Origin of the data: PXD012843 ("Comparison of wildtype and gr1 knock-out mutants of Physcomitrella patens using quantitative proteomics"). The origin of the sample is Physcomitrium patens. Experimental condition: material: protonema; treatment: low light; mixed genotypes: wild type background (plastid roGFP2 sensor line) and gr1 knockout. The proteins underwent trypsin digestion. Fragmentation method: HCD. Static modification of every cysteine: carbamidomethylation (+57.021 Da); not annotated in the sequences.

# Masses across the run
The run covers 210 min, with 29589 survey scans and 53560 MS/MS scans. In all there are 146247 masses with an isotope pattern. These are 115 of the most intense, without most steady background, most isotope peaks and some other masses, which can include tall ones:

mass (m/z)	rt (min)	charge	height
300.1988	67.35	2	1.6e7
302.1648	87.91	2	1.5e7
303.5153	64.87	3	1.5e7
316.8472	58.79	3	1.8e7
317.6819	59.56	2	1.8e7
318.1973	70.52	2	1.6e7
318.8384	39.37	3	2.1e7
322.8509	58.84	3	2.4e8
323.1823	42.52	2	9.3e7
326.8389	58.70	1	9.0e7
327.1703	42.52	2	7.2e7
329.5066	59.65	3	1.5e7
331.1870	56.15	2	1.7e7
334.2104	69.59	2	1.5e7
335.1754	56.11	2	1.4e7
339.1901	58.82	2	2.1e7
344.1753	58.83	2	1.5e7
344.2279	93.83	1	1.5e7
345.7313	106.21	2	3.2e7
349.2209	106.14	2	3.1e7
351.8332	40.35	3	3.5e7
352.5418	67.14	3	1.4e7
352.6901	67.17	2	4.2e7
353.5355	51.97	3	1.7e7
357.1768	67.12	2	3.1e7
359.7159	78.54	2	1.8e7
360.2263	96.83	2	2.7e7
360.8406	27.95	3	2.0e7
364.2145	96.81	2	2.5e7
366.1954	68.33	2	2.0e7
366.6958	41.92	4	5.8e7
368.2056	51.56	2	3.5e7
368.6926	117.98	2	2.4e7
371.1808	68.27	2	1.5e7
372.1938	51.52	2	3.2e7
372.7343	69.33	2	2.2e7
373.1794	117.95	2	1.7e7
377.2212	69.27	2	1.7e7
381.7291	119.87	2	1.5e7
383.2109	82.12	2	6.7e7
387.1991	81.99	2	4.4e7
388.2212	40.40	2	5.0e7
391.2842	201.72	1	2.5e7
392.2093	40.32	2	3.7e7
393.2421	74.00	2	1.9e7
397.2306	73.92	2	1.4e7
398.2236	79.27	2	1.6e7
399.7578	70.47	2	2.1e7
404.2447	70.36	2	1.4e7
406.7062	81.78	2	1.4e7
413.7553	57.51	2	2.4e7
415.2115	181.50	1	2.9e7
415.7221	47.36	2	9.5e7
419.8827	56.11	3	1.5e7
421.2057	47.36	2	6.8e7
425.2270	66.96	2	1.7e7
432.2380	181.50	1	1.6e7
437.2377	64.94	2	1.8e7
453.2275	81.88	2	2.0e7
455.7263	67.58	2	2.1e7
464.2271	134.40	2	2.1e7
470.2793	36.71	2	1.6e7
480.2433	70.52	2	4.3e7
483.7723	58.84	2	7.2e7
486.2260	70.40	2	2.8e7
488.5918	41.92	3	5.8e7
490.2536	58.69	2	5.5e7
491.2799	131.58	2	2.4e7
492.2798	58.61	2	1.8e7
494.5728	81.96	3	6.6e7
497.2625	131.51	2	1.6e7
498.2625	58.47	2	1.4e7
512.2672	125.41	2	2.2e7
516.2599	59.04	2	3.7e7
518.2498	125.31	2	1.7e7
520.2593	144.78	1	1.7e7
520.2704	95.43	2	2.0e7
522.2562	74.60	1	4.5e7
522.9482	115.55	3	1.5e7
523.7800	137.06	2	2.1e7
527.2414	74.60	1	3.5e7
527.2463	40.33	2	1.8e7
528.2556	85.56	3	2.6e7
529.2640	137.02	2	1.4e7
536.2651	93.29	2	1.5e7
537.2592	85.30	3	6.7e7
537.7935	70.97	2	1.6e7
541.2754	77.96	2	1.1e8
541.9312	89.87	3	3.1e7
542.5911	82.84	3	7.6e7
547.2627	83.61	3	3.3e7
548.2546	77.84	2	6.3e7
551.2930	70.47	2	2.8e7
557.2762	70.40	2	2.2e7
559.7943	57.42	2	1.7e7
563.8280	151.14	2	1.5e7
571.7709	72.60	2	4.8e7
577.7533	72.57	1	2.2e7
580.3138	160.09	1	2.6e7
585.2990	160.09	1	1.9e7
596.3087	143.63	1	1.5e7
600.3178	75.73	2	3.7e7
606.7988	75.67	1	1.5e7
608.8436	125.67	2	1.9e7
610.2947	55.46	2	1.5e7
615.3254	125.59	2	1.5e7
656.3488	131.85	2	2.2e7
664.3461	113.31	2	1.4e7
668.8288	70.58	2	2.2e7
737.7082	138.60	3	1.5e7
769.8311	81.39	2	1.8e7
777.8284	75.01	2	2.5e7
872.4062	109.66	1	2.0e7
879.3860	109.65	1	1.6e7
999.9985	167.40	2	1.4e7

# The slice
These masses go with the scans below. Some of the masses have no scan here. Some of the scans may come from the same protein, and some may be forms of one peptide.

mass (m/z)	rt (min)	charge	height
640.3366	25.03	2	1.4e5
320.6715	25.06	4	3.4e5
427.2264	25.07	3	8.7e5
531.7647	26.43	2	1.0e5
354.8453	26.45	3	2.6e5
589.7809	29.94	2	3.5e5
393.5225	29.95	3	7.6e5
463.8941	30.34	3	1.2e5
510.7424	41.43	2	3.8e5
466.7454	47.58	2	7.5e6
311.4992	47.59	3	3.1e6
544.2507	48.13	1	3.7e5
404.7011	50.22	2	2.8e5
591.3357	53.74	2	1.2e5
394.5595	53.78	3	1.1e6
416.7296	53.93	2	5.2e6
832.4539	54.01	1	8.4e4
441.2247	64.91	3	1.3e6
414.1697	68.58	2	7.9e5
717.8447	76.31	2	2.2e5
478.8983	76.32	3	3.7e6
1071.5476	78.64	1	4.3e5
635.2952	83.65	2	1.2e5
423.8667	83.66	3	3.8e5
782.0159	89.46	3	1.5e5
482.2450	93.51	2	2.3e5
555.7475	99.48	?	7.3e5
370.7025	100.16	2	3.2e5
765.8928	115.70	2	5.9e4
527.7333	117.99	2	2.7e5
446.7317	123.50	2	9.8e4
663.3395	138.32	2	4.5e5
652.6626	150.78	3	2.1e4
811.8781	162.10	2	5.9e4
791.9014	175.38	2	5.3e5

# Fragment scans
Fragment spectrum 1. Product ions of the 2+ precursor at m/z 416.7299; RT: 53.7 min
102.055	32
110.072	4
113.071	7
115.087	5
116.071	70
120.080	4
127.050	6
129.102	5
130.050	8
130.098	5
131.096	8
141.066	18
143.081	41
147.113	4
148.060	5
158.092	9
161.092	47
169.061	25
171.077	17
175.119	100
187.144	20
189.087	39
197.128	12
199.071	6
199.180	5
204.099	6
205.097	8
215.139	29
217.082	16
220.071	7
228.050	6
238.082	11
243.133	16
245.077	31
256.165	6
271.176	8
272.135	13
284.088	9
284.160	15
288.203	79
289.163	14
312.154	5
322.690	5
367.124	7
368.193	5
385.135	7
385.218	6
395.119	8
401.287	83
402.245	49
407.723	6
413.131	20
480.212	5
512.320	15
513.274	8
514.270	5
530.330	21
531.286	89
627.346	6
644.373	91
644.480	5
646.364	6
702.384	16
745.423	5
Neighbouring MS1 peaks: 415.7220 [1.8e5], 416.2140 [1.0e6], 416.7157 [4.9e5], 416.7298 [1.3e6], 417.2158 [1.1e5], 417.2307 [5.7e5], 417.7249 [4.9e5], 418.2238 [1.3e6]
Best hit: STLEINR (confidence 98%)
Marked peaks:
102.055 → imm(E)
158.092 → y1-NH3
161.092 → a2
171.077 → b2-H2O
175.119 → y1
187.144 → TL-CO internal
189.087 → b2
197.128 → TL-H2O internal
215.139 → TL internal
243.133 → LE internal
272.135 → y2-NH3
284.160 → b3-H2O
289.163 → y2
322.690 → y5++
385.218 → y3-NH3
402.245 → y3
407.723 → precursor-H2O++
513.274 → y4-H2O
531.286 → y4
627.346 → y5-NH3
644.373 → y5
745.423 → y6

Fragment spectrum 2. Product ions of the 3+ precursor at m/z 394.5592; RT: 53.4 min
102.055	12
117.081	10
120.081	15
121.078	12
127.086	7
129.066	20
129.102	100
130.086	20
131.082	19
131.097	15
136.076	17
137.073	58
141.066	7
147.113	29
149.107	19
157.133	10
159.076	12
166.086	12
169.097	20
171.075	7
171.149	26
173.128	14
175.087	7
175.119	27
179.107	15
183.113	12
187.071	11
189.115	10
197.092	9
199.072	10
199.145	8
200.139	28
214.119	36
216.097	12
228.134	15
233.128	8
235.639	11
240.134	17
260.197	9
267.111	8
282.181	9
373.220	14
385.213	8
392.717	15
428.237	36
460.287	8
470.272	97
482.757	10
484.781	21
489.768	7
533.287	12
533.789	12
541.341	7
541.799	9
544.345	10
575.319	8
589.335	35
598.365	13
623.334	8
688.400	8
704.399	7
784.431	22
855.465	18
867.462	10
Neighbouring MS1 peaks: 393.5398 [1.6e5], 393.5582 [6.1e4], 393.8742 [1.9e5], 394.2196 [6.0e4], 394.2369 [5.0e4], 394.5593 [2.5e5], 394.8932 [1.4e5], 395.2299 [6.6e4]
Best hit: VNLAGEKPPTR (confidence 99%)
Marked peaks:
102.055 → imm(E)
175.119 → y1
197.092 → b2-NH3
214.119 → b2
235.639 → y4++
373.220 → y3
392.717 → y7++
428.237 → y8++
470.272 → y4
484.781 → y9++
533.287 → y10-NH3++
533.789 → y10-NH3++ 13C
541.799 → y10++
598.365 → y5
784.431 → y7
855.465 → y8

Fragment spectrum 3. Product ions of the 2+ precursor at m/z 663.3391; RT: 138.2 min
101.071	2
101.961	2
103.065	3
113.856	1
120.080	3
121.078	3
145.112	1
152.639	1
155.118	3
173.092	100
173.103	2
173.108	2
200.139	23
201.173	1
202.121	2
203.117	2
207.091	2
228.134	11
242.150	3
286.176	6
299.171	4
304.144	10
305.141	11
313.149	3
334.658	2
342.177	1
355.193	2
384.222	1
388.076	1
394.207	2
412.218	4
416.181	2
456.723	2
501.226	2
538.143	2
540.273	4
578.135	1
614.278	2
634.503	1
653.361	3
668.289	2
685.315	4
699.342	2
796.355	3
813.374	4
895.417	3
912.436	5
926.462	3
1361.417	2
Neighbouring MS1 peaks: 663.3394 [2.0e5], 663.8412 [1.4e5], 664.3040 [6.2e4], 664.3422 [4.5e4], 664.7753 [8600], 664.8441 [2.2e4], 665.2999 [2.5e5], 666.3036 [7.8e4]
Best hit: TAIQGHEEEAIK (confidence 85%)
Marked peaks:
101.071 → imm(Q)
173.092 → b2
242.150 → IQ internal
286.176 → b3
299.171 → IQG internal
456.723 → y8++
895.417 → y8-NH3
912.436 → y8

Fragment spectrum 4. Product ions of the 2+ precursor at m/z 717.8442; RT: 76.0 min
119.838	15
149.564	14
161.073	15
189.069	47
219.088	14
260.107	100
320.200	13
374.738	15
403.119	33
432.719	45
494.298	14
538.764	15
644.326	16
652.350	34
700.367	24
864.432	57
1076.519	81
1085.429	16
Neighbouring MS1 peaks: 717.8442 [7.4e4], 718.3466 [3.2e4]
Best hit: GMAVPDPDSPHGVR (confidence 90%)
Marked peaks:
161.073 → a2
189.069 → b2
260.107 → b3
432.719 → y8++
538.764 → y10++
652.350 → y6
864.432 → y8
1076.519 → y10

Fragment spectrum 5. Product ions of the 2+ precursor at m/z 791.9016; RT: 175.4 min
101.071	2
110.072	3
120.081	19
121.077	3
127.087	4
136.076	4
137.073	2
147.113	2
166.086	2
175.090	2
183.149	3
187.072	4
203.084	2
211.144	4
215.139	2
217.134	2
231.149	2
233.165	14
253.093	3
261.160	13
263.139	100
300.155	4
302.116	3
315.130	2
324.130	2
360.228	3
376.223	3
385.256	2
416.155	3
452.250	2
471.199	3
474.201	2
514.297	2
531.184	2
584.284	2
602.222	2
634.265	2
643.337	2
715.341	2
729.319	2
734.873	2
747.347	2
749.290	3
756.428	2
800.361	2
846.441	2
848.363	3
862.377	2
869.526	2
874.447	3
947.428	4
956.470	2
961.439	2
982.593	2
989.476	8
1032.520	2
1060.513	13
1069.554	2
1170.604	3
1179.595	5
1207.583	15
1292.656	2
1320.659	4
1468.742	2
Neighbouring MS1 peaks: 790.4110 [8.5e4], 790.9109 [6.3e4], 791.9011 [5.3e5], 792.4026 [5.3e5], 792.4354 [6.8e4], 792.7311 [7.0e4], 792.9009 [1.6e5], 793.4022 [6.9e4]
Best hit: LFVVDYHDAFLPF (confidence 99%)
Marked peaks:
110.072 → imm(H)
120.081 → imm(F)
136.076 → imm(Y)
166.086 → y1
183.149 → LP-CO internal
187.072 → DA internal
211.144 → LP internal
233.165 → a2
253.093 → HD internal
261.160 → b2
263.139 → y2
324.130 → HDA internal
360.228 → b3
376.223 → y3
416.155 → DYH internal
471.199 → HDAF internal
531.184 → DYHD internal
874.447 → b7
989.476 → b8
1032.520 → a9
1060.513 → b9
1207.583 → b10
1320.659 → b11

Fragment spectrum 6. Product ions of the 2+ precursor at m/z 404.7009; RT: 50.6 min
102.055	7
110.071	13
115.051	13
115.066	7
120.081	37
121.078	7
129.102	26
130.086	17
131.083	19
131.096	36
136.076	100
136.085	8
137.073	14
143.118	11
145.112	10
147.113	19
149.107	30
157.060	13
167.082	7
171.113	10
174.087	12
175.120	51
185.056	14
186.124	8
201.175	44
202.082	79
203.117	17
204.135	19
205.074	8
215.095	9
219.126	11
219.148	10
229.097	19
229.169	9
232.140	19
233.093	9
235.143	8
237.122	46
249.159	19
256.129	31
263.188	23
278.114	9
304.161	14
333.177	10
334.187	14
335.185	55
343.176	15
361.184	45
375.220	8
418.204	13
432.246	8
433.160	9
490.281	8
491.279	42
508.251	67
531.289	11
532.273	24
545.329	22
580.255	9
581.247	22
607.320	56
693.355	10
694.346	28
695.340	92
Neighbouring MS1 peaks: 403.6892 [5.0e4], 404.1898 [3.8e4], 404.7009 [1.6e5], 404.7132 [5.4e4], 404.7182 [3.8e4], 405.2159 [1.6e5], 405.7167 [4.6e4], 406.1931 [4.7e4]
Best hit: SNVFGER (confidence 95%)
Marked peaks:
102.055 → imm(E)
120.081 → imm(F)
174.087 → a2
175.120 → y1
185.056 → b2-NH3
202.082 → b2
304.161 → y2
343.176 → y3-H2O
361.184 → y3
508.251 → y4
607.320 → y5

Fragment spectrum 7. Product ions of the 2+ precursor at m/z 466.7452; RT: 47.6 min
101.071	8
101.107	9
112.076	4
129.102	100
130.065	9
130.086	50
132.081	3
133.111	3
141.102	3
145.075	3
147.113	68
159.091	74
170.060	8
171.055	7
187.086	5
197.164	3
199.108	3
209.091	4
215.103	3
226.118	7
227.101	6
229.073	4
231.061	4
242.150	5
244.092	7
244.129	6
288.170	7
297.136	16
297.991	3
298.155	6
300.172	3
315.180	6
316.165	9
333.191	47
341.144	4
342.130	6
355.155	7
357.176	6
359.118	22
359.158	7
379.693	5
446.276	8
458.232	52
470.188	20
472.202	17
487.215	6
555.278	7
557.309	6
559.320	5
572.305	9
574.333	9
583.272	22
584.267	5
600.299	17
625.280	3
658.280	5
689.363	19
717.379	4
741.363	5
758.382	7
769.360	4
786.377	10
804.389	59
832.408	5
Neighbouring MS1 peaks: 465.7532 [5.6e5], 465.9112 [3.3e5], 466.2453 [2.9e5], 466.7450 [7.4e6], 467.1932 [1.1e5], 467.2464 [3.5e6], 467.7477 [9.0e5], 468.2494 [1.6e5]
Best hit: KDDQLWK (confidence 99%)
Marked peaks:
101.071 → imm(Q)
101.107 → a1
129.102 → y1-H2O
130.086 → y1-NH3
147.113 → y1
159.091 → imm(W)
226.118 → b2-H2O
227.101 → b2-NH3
231.061 → DD internal
242.150 → QL internal
244.092 → DQ internal
244.129 → b2
300.172 → LW internal
315.180 → y2-H2O
316.165 → y2-NH3
333.191 → y2
341.144 → b3-H2O
342.130 → b3-NH3
357.176 → DQL internal
359.118 → DDQ internal
359.158 → b3
446.276 → y3
458.232 → precursor-NH3++
470.188 → b4-NH3
472.202 → DDQL internal
487.215 → b4
557.309 → y4-NH3
572.305 → a5
574.333 → y4
583.272 → b5-NH3
600.299 → b5
689.363 → y5
758.382 → a6
786.377 → b6
804.389 → y6

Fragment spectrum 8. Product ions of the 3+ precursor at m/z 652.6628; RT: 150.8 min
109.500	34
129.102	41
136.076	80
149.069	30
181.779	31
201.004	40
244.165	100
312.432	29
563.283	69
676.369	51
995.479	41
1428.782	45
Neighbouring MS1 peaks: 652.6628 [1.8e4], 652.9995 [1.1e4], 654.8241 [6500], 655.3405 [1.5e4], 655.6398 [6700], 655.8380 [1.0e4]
Best hit: KFDNVLYDGEVIGFDPK (confidence 90%)
Marked peaks:
129.102 → y1-H2O
136.076 → imm(Y)
244.165 → y2
563.283 → y5
676.369 → y6
995.479 → b8

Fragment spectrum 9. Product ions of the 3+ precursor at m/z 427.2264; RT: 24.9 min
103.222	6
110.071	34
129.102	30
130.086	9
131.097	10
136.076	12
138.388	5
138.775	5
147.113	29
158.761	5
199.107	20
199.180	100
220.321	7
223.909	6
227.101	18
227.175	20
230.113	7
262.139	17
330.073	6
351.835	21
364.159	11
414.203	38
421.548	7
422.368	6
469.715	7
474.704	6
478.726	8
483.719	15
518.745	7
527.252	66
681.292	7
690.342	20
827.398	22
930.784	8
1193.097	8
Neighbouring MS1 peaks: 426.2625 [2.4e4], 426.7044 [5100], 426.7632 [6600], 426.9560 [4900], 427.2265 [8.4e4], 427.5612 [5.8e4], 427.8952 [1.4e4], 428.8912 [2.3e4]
Best hit: LLPEHGNEKDK (confidence 99%)
Marked peaks:
110.071 → imm(H)
129.102 → y1-H2O
130.086 → y1-NH3
147.113 → y1
199.107 → PE-CO internal
199.180 → a2
227.101 → PE internal
227.175 → b2
262.139 → y2
351.835 → y9+++
364.159 → PEH internal
414.203 → y7++
421.548 → precursor-NH3+++
469.715 → y8-H2O++
478.726 → y8++
527.252 → y9++
690.342 → y6
827.398 → y7

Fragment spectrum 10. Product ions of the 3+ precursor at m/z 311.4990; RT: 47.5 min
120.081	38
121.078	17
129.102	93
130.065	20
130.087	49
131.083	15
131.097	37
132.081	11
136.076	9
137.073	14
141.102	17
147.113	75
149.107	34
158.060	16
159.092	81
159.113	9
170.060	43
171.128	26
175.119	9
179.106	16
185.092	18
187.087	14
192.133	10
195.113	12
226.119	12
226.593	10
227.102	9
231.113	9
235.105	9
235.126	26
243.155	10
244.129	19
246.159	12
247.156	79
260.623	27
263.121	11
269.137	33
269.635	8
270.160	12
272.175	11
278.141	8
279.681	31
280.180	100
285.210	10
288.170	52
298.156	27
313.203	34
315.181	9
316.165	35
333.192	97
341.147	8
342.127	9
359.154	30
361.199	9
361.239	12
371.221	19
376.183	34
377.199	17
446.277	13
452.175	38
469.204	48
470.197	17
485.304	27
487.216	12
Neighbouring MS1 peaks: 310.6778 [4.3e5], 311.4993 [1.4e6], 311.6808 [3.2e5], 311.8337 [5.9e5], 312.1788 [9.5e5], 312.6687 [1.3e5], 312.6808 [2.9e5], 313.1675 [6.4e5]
Same neutral mass as scan 7, in a different charge state and at about the same time. The peaks in common include that scan's b2, b3, b4, y1, y2 and y3.
Best hit: KDDQLWK (confidence 98%)
Marked peaks:
129.102 → y1-H2O
130.087 → y1-NH3
147.113 → y1
159.092 → imm(W)
226.119 → b2-H2O
227.102 → b2-NH3
235.105 → b4-H2O++
244.129 → b2
315.181 → y2-H2O
316.165 → y2-NH3
333.192 → y2
341.147 → b3-H2O
342.127 → b3-NH3
359.154 → b3
446.277 → y3
469.204 → b4-H2O
487.216 → b4

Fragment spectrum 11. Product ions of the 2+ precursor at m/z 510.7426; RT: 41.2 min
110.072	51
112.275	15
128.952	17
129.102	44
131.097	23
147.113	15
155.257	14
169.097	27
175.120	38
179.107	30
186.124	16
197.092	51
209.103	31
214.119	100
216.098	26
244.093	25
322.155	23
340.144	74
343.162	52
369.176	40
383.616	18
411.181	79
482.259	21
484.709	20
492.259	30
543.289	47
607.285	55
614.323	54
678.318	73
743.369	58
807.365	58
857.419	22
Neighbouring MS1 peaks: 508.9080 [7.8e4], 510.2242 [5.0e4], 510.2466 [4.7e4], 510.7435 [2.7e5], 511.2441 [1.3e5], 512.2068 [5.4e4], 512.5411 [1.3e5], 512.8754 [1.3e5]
Best hit: VNEADAVM[+15.9949]R (confidence 99%)
Marked peaks:
175.120 → y1
186.124 → a2
197.092 → b2-NH3
214.119 → b2
322.155 → y2
343.162 → b3
492.259 → y4
543.289 → y5-CH4SO
607.285 → y5
614.323 → y6-CH4SO
678.318 → y6
743.369 → y7-CH4SO
807.365 → y7

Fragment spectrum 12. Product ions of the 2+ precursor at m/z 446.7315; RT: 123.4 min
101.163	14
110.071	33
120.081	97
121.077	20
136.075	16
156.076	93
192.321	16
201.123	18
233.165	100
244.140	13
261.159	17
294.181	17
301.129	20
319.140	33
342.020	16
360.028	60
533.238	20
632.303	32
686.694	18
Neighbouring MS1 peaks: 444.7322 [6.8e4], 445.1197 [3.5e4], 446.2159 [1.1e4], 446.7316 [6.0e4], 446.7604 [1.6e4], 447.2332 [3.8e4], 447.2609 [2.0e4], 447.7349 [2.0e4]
Best hit: LFVVDYH (confidence 98%)
Marked peaks:
110.071 → imm(H)
120.081 → imm(F)
136.075 → imm(Y)
156.076 → y1
233.165 → a2
261.159 → b2
301.129 → y2-H2O
319.140 → y2
533.238 → y4
632.303 → y5

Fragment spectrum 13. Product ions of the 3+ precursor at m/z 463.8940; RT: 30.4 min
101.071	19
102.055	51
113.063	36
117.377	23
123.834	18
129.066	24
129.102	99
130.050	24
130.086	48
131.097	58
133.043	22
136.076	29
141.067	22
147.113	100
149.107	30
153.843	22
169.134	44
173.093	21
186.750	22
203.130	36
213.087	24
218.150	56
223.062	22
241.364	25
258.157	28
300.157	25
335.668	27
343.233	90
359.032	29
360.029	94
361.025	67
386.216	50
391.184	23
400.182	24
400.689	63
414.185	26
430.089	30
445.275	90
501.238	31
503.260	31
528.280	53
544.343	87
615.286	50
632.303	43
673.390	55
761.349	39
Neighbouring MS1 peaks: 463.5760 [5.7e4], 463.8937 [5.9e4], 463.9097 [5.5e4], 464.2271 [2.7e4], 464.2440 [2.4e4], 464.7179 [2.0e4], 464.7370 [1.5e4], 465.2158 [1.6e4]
Best hit: KAEAAGTEECPVK (confidence 99%)
Marked peaks:
102.055 → imm(E)
129.102 → y1-H2O
130.086 → y1-NH3
133.043 → imm(C(cam))
147.113 → y1
343.233 → y3
503.260 → y4
528.280 → b6
615.286 → y5-NH3
632.303 → y5
761.349 → y6
Probable co-eluting peptide: RTQDGGTEVVQAK, 3+, precursor 463.58. Ions: y2 218.150, b2 258.157, b3 386.216, y4 445.275, b4 501.238, y5 544.343, y6 673.390

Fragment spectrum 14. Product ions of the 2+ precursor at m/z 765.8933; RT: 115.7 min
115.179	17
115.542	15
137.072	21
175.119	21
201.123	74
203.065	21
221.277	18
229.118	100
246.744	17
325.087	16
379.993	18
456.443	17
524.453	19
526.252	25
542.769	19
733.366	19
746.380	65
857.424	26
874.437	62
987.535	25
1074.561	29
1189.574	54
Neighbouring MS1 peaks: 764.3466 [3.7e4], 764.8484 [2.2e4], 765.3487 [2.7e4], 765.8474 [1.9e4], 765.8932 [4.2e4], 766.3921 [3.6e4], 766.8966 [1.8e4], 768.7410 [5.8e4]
Best hit: EVIDSLQGQDTGLR (confidence 99%)
Marked peaks:
175.119 → y1
201.123 → a2
203.065 → DS internal
229.118 → b2
526.252 → b5-H2O
746.380 → y7
874.437 → y8
1074.561 → y10
1189.574 → y11

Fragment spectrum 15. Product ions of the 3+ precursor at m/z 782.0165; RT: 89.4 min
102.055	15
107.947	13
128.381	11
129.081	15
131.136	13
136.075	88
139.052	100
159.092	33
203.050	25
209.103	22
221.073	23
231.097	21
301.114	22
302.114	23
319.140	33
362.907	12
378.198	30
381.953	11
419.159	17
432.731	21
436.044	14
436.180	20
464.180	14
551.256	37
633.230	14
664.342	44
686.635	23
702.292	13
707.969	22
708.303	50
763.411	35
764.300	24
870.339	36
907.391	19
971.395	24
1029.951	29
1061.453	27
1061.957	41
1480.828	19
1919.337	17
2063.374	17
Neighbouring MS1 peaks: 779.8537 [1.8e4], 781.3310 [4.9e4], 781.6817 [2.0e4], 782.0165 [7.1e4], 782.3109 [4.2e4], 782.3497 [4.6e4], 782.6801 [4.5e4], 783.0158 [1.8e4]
Best hit: AHDVQIVTESEYTNCAM[+15.9949]SSGK isolated at M+1 (confidence 90%)
Marked peaks:
102.055 → imm(E)
136.075 → imm(Y)
209.103 → b2
378.198 → y4
432.731 → b8++
551.256 → b5
664.342 → b6
763.411 → b7
870.339 → y8
907.391 → y9-CH4SO
971.395 → y9
1061.453 → b19-H2O++
1061.957 → b19-H2O++ 13C

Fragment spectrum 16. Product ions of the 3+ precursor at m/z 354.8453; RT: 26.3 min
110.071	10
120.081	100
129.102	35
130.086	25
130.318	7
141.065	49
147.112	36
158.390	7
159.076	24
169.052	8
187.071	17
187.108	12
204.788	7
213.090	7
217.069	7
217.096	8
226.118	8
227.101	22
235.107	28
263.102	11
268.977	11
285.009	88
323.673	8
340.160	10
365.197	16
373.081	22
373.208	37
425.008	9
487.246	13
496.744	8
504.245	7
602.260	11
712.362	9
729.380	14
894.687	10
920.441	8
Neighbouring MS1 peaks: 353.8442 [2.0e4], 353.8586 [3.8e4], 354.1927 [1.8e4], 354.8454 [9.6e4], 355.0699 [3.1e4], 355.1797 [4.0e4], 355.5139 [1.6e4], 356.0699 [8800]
Best hit: ADFNKNPEK (confidence 99%)
Marked peaks:
120.081 → imm(F)
129.102 → y1-H2O
130.086 → y1-NH3
147.112 → y1
159.076 → a2
187.071 → b2
187.108 → y3++
227.101 → PE internal
235.107 → DF-CO internal
263.102 → DF internal
365.197 → y6++
373.208 → y3
487.246 → y4
712.362 → y6-NH3
729.380 → y6

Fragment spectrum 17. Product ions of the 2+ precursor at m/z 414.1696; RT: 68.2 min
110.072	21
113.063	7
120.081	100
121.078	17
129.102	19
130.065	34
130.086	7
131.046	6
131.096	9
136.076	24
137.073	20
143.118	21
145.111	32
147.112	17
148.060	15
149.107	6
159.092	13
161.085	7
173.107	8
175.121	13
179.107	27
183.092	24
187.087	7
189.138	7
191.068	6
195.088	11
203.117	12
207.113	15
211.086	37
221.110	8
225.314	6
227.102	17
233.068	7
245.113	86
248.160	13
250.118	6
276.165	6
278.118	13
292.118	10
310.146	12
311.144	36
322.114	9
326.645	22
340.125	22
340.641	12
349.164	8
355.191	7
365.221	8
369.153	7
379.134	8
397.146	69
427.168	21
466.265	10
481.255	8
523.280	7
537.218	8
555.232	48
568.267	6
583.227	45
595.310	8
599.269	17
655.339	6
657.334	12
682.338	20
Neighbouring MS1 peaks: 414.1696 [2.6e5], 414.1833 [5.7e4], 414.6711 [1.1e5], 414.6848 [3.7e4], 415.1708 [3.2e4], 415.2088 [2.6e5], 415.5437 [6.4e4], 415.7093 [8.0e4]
Best hit: DSHGWPE (confidence 85%)
Marked peaks:
110.072 → imm(H)
148.060 → y1
159.092 → imm(W)
227.102 → y2-H2O
245.113 → y2
292.118 → b5++
322.114 → b3-H2O
340.125 → b3
340.641 → b6++
369.153 → a4
379.134 → b4-H2O
397.146 → b4
555.232 → a5
583.227 → b5

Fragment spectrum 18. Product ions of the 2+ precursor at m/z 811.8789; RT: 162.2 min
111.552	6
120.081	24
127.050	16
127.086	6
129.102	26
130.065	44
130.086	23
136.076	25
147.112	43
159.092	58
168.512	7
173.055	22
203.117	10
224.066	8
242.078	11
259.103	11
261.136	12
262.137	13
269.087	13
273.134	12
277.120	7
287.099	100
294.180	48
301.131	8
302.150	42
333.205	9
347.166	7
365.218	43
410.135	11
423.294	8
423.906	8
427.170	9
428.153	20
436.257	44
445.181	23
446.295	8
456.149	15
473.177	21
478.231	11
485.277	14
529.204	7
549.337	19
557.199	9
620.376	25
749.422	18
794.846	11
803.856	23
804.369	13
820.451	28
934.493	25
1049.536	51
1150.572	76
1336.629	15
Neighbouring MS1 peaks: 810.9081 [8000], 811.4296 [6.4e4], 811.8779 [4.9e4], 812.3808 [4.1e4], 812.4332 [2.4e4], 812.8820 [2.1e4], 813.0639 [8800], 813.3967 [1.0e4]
Best hit: N[+0.9840]GNWTDNAEALAAFK (confidence 90%)
Marked peaks:
120.081 → imm(F)
129.102 → y1-H2O
130.086 → y1-NH3
147.112 → y1
159.092 → imm(W)
173.055 → b2
259.103 → a3
269.087 → b3-H2O
273.134 → NW-CO internal
287.099 → b3
294.180 → y2
301.131 → NW internal
365.218 → y3
436.257 → y4
445.181 → a4
456.149 → b4-NH3
473.177 → b4
549.337 → y5
557.199 → b5-NH3
620.376 → y6
749.422 → y7
820.451 → y8
934.493 → y9
1049.536 → y10
1150.572 → y11

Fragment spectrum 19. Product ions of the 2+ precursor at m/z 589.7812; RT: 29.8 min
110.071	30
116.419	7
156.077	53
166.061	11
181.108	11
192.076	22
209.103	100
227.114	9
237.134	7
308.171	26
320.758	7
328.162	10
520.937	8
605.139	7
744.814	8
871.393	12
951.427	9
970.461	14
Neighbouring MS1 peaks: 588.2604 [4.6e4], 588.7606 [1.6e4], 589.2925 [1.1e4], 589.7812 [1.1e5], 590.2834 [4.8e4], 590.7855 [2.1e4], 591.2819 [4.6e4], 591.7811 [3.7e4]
Best hit: AHVSNNDITAH (confidence 99%)
Marked peaks:
110.071 → imm(H)
156.077 → y1
181.108 → a2
209.103 → b2
227.114 → y2
237.134 → HV internal
308.171 → b3
328.162 → y3
871.393 → y8
970.461 → y9

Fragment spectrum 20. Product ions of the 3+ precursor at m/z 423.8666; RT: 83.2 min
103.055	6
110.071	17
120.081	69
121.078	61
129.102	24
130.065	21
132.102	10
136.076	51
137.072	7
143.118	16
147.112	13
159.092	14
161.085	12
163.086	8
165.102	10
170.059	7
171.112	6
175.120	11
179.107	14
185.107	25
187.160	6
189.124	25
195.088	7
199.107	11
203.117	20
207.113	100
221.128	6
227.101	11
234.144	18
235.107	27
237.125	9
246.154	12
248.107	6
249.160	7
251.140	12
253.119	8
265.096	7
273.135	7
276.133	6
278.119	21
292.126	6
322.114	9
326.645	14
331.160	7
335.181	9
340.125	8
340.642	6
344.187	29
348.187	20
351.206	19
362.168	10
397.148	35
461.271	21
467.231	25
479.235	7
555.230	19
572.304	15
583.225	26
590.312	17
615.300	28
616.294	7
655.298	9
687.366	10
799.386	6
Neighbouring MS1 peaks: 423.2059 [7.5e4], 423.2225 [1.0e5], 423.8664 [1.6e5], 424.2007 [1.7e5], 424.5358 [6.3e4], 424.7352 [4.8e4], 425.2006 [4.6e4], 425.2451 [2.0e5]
Relative to scan 17, this peptide measures about 442.25 Da heavier. Shared peaks include scan 17's b3, b4, b5 and b6++. Shifted by that mass: that scan's y1 to 590.312 (y5 here), y2 to 687.366 (y6 here).
Best hit: DSHGWPELNSK (confidence 99%)
Marked peaks:
110.071 → imm(H)
129.102 → y1-H2O
147.112 → y1
159.092 → imm(W)
234.144 → y2
322.114 → b3-H2O
331.160 → y3-NH3
335.181 → y6-H2O++
340.125 → b3
340.642 → b6++
344.187 → y6++
348.187 → y3
397.148 → b4
461.271 → y4
555.230 → a5
572.304 → y5-H2O
583.225 → b5
590.312 → y5
687.366 → y6

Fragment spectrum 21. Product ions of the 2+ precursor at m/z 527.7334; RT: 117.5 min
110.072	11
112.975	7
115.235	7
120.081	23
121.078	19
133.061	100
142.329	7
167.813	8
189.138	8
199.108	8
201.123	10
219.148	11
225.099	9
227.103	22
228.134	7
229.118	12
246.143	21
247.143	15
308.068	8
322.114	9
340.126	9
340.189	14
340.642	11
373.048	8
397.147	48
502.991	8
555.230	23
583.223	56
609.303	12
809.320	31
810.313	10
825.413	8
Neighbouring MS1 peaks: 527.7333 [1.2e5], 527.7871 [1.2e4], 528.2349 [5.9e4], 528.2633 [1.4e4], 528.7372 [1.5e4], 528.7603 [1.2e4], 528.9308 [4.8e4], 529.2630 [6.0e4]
Compared with scan 20, the neutral mass is about 215.13 Da lighter. Shared peaks include that scan's b3, b4, b5 and b6++. Moved by the same mass: scan 20's y3 to 133.061 (y1 here), y4 to 246.143 (y2 here).
Best hit: DSHGWPELN (confidence 99%)
Marked peaks:
110.072 → imm(H)
133.061 → y1
199.108 → PE-CO internal
225.099 → SH internal
227.103 → PE internal
228.134 → y2-H2O
229.118 → y2-NH3
246.143 → y2
322.114 → b3-H2O
340.126 → b3
340.189 → PEL internal
340.642 → b6++
397.147 → b4
555.230 → a5
583.223 → b5
809.320 → b7

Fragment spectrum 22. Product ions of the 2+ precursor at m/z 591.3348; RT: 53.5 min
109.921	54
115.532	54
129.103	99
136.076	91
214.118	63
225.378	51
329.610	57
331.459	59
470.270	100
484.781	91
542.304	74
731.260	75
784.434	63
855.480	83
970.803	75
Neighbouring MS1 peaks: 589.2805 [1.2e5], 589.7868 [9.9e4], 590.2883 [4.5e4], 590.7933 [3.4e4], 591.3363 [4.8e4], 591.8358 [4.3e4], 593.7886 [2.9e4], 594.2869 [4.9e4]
The same neutral mass as scan 2, in a different charge state and at about the same time. Shared peaks include that scan's b2, y4, y7, y8 and y9++.
Best hit: VNLAGEKPPTR (confidence 90%)
Marked peaks:
214.118 → b2
470.270 → y4
484.781 → y9++
784.434 → y7
855.480 → y8

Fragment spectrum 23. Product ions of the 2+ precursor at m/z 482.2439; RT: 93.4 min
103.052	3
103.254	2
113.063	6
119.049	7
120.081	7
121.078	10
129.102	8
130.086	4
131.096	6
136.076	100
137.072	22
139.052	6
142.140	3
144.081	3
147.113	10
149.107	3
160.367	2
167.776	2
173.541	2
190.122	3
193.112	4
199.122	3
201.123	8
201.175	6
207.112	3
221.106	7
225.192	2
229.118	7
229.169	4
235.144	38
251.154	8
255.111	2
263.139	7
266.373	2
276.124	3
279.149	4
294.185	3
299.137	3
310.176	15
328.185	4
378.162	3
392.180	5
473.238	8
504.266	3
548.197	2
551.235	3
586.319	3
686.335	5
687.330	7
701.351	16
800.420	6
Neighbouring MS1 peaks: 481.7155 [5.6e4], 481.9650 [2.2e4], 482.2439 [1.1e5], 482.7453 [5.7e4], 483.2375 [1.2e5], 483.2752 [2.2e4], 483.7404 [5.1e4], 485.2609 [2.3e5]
Best hit: YVDIYYK (confidence 99%)
Marked peaks:
129.102 → y1-H2O
130.086 → y1-NH3
136.076 → imm(Y)
147.113 → y1
201.123 → DI-CO internal
229.118 → DI internal
235.144 → a2
263.139 → b2
310.176 → y2
328.185 → VDI internal
378.162 → b3
392.180 → DIY internal
473.238 → y3
586.319 → y4
701.351 → y5
800.420 → y6

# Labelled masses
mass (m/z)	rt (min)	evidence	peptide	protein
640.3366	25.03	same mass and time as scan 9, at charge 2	LLPEHGNEKDK	Lipoxygenase (A4ZFY7)
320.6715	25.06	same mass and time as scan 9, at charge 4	LLPEHGNEKDK	Lipoxygenase (A4ZFY7)
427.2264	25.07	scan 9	LLPEHGNEKDK	Lipoxygenase (A4ZFY7)
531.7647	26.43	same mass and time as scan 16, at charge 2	ADFNKNPEK	Lipoxygenase (A4ZFY7)
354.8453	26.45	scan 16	ADFNKNPEK	Lipoxygenase (A4ZFY7)
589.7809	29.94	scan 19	AHVSNNDITAH	Lipoxygenase (A4ZFY7)
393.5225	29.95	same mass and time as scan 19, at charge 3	AHVSNNDITAH	Lipoxygenase (A4ZFY7)
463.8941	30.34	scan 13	KAEAAGTEECPVK	S1 motif domain-containing protein (A0A2K1KWW6)
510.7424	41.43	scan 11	VNEADAVM[+15.9949]R	Lipoxygenase (A4ZFY7)
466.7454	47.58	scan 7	KDDQLWK	Lipoxygenase (A4ZFY7)
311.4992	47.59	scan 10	KDDQLWK	Lipoxygenase (A4ZFY7)
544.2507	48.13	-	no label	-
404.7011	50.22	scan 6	SNVFGER	Dipeptidylpeptidase IV N-terminal domain-containing protein (A0A2K1L6G0)
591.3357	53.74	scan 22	VNLAGEKPPTR	RRM domain-containing protein (A0A2K1K7L6)
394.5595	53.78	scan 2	VNLAGEKPPTR	RRM domain-containing protein (A0A2K1K7L6)
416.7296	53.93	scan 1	STLEINR	Lipoxygenase (A4ZFY7)
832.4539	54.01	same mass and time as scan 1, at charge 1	STLEINR	Lipoxygenase (A4ZFY7)
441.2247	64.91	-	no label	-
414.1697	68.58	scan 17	DSHGWPE	Lipoxygenase (A4ZFY7)
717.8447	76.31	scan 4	GMAVPDPDSPHGVR	Lipoxygenase (A4ZFY7)
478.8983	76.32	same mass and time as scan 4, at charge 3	GMAVPDPDSPHGVR	Lipoxygenase (A4ZFY7)
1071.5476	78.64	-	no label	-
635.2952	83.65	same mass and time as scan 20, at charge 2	DSHGWPELNSK	Lipoxygenase (A4ZFY7)
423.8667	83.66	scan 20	DSHGWPELNSK	Lipoxygenase (A4ZFY7)
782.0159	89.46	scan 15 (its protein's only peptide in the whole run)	AHDVQIVTESEYTNCAM[+15.9949]SSGK isolated at M+1	Phytocyanin domain-containing protein (A0A7I4CP28) (rests on one peptide)
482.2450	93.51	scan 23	YVDIYYK	Lipoxygenase (A4ZFY7)
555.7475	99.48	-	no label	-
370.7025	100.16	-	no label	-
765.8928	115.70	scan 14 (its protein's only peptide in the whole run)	EVIDSLQGQDTGLR	Nudix hydrolase domain-containing protein (A0A2K1JCU7) (rests on one peptide)
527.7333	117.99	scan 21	DSHGWPELN	Lipoxygenase (A4ZFY7)
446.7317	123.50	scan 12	LFVVDYH	Lipoxygenase (A4ZFY7)
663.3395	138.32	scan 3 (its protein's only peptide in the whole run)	TAIQGHEEEAIK	Uncharacterized protein (A0A2K1J2S0) (rests on one peptide)
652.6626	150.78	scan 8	KFDNVLYDGEVIGFDPK	Tudor domain-containing protein (A0A7I4AQD9)
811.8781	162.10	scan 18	N[+0.9840]GNWTDNAEALAAFK	Lipoxygenase (A4ZFY7)
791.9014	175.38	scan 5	LFVVDYHDAFLPF	Lipoxygenase (A4ZFY7)

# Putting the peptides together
- Scans 1, 4, 5, 7, 9, 10, 11, 12, 16, 17, 18, 19, 20, 21 and 23: 14 peptides of Lipoxygenase (LOC112292817, A4ZFY7). These scans cover residues 501-513, 567-573, 583-593, 633-639, 689-702, 728-734, 762-772, 814-833, 869-883 and 889-897 of its 938 residues.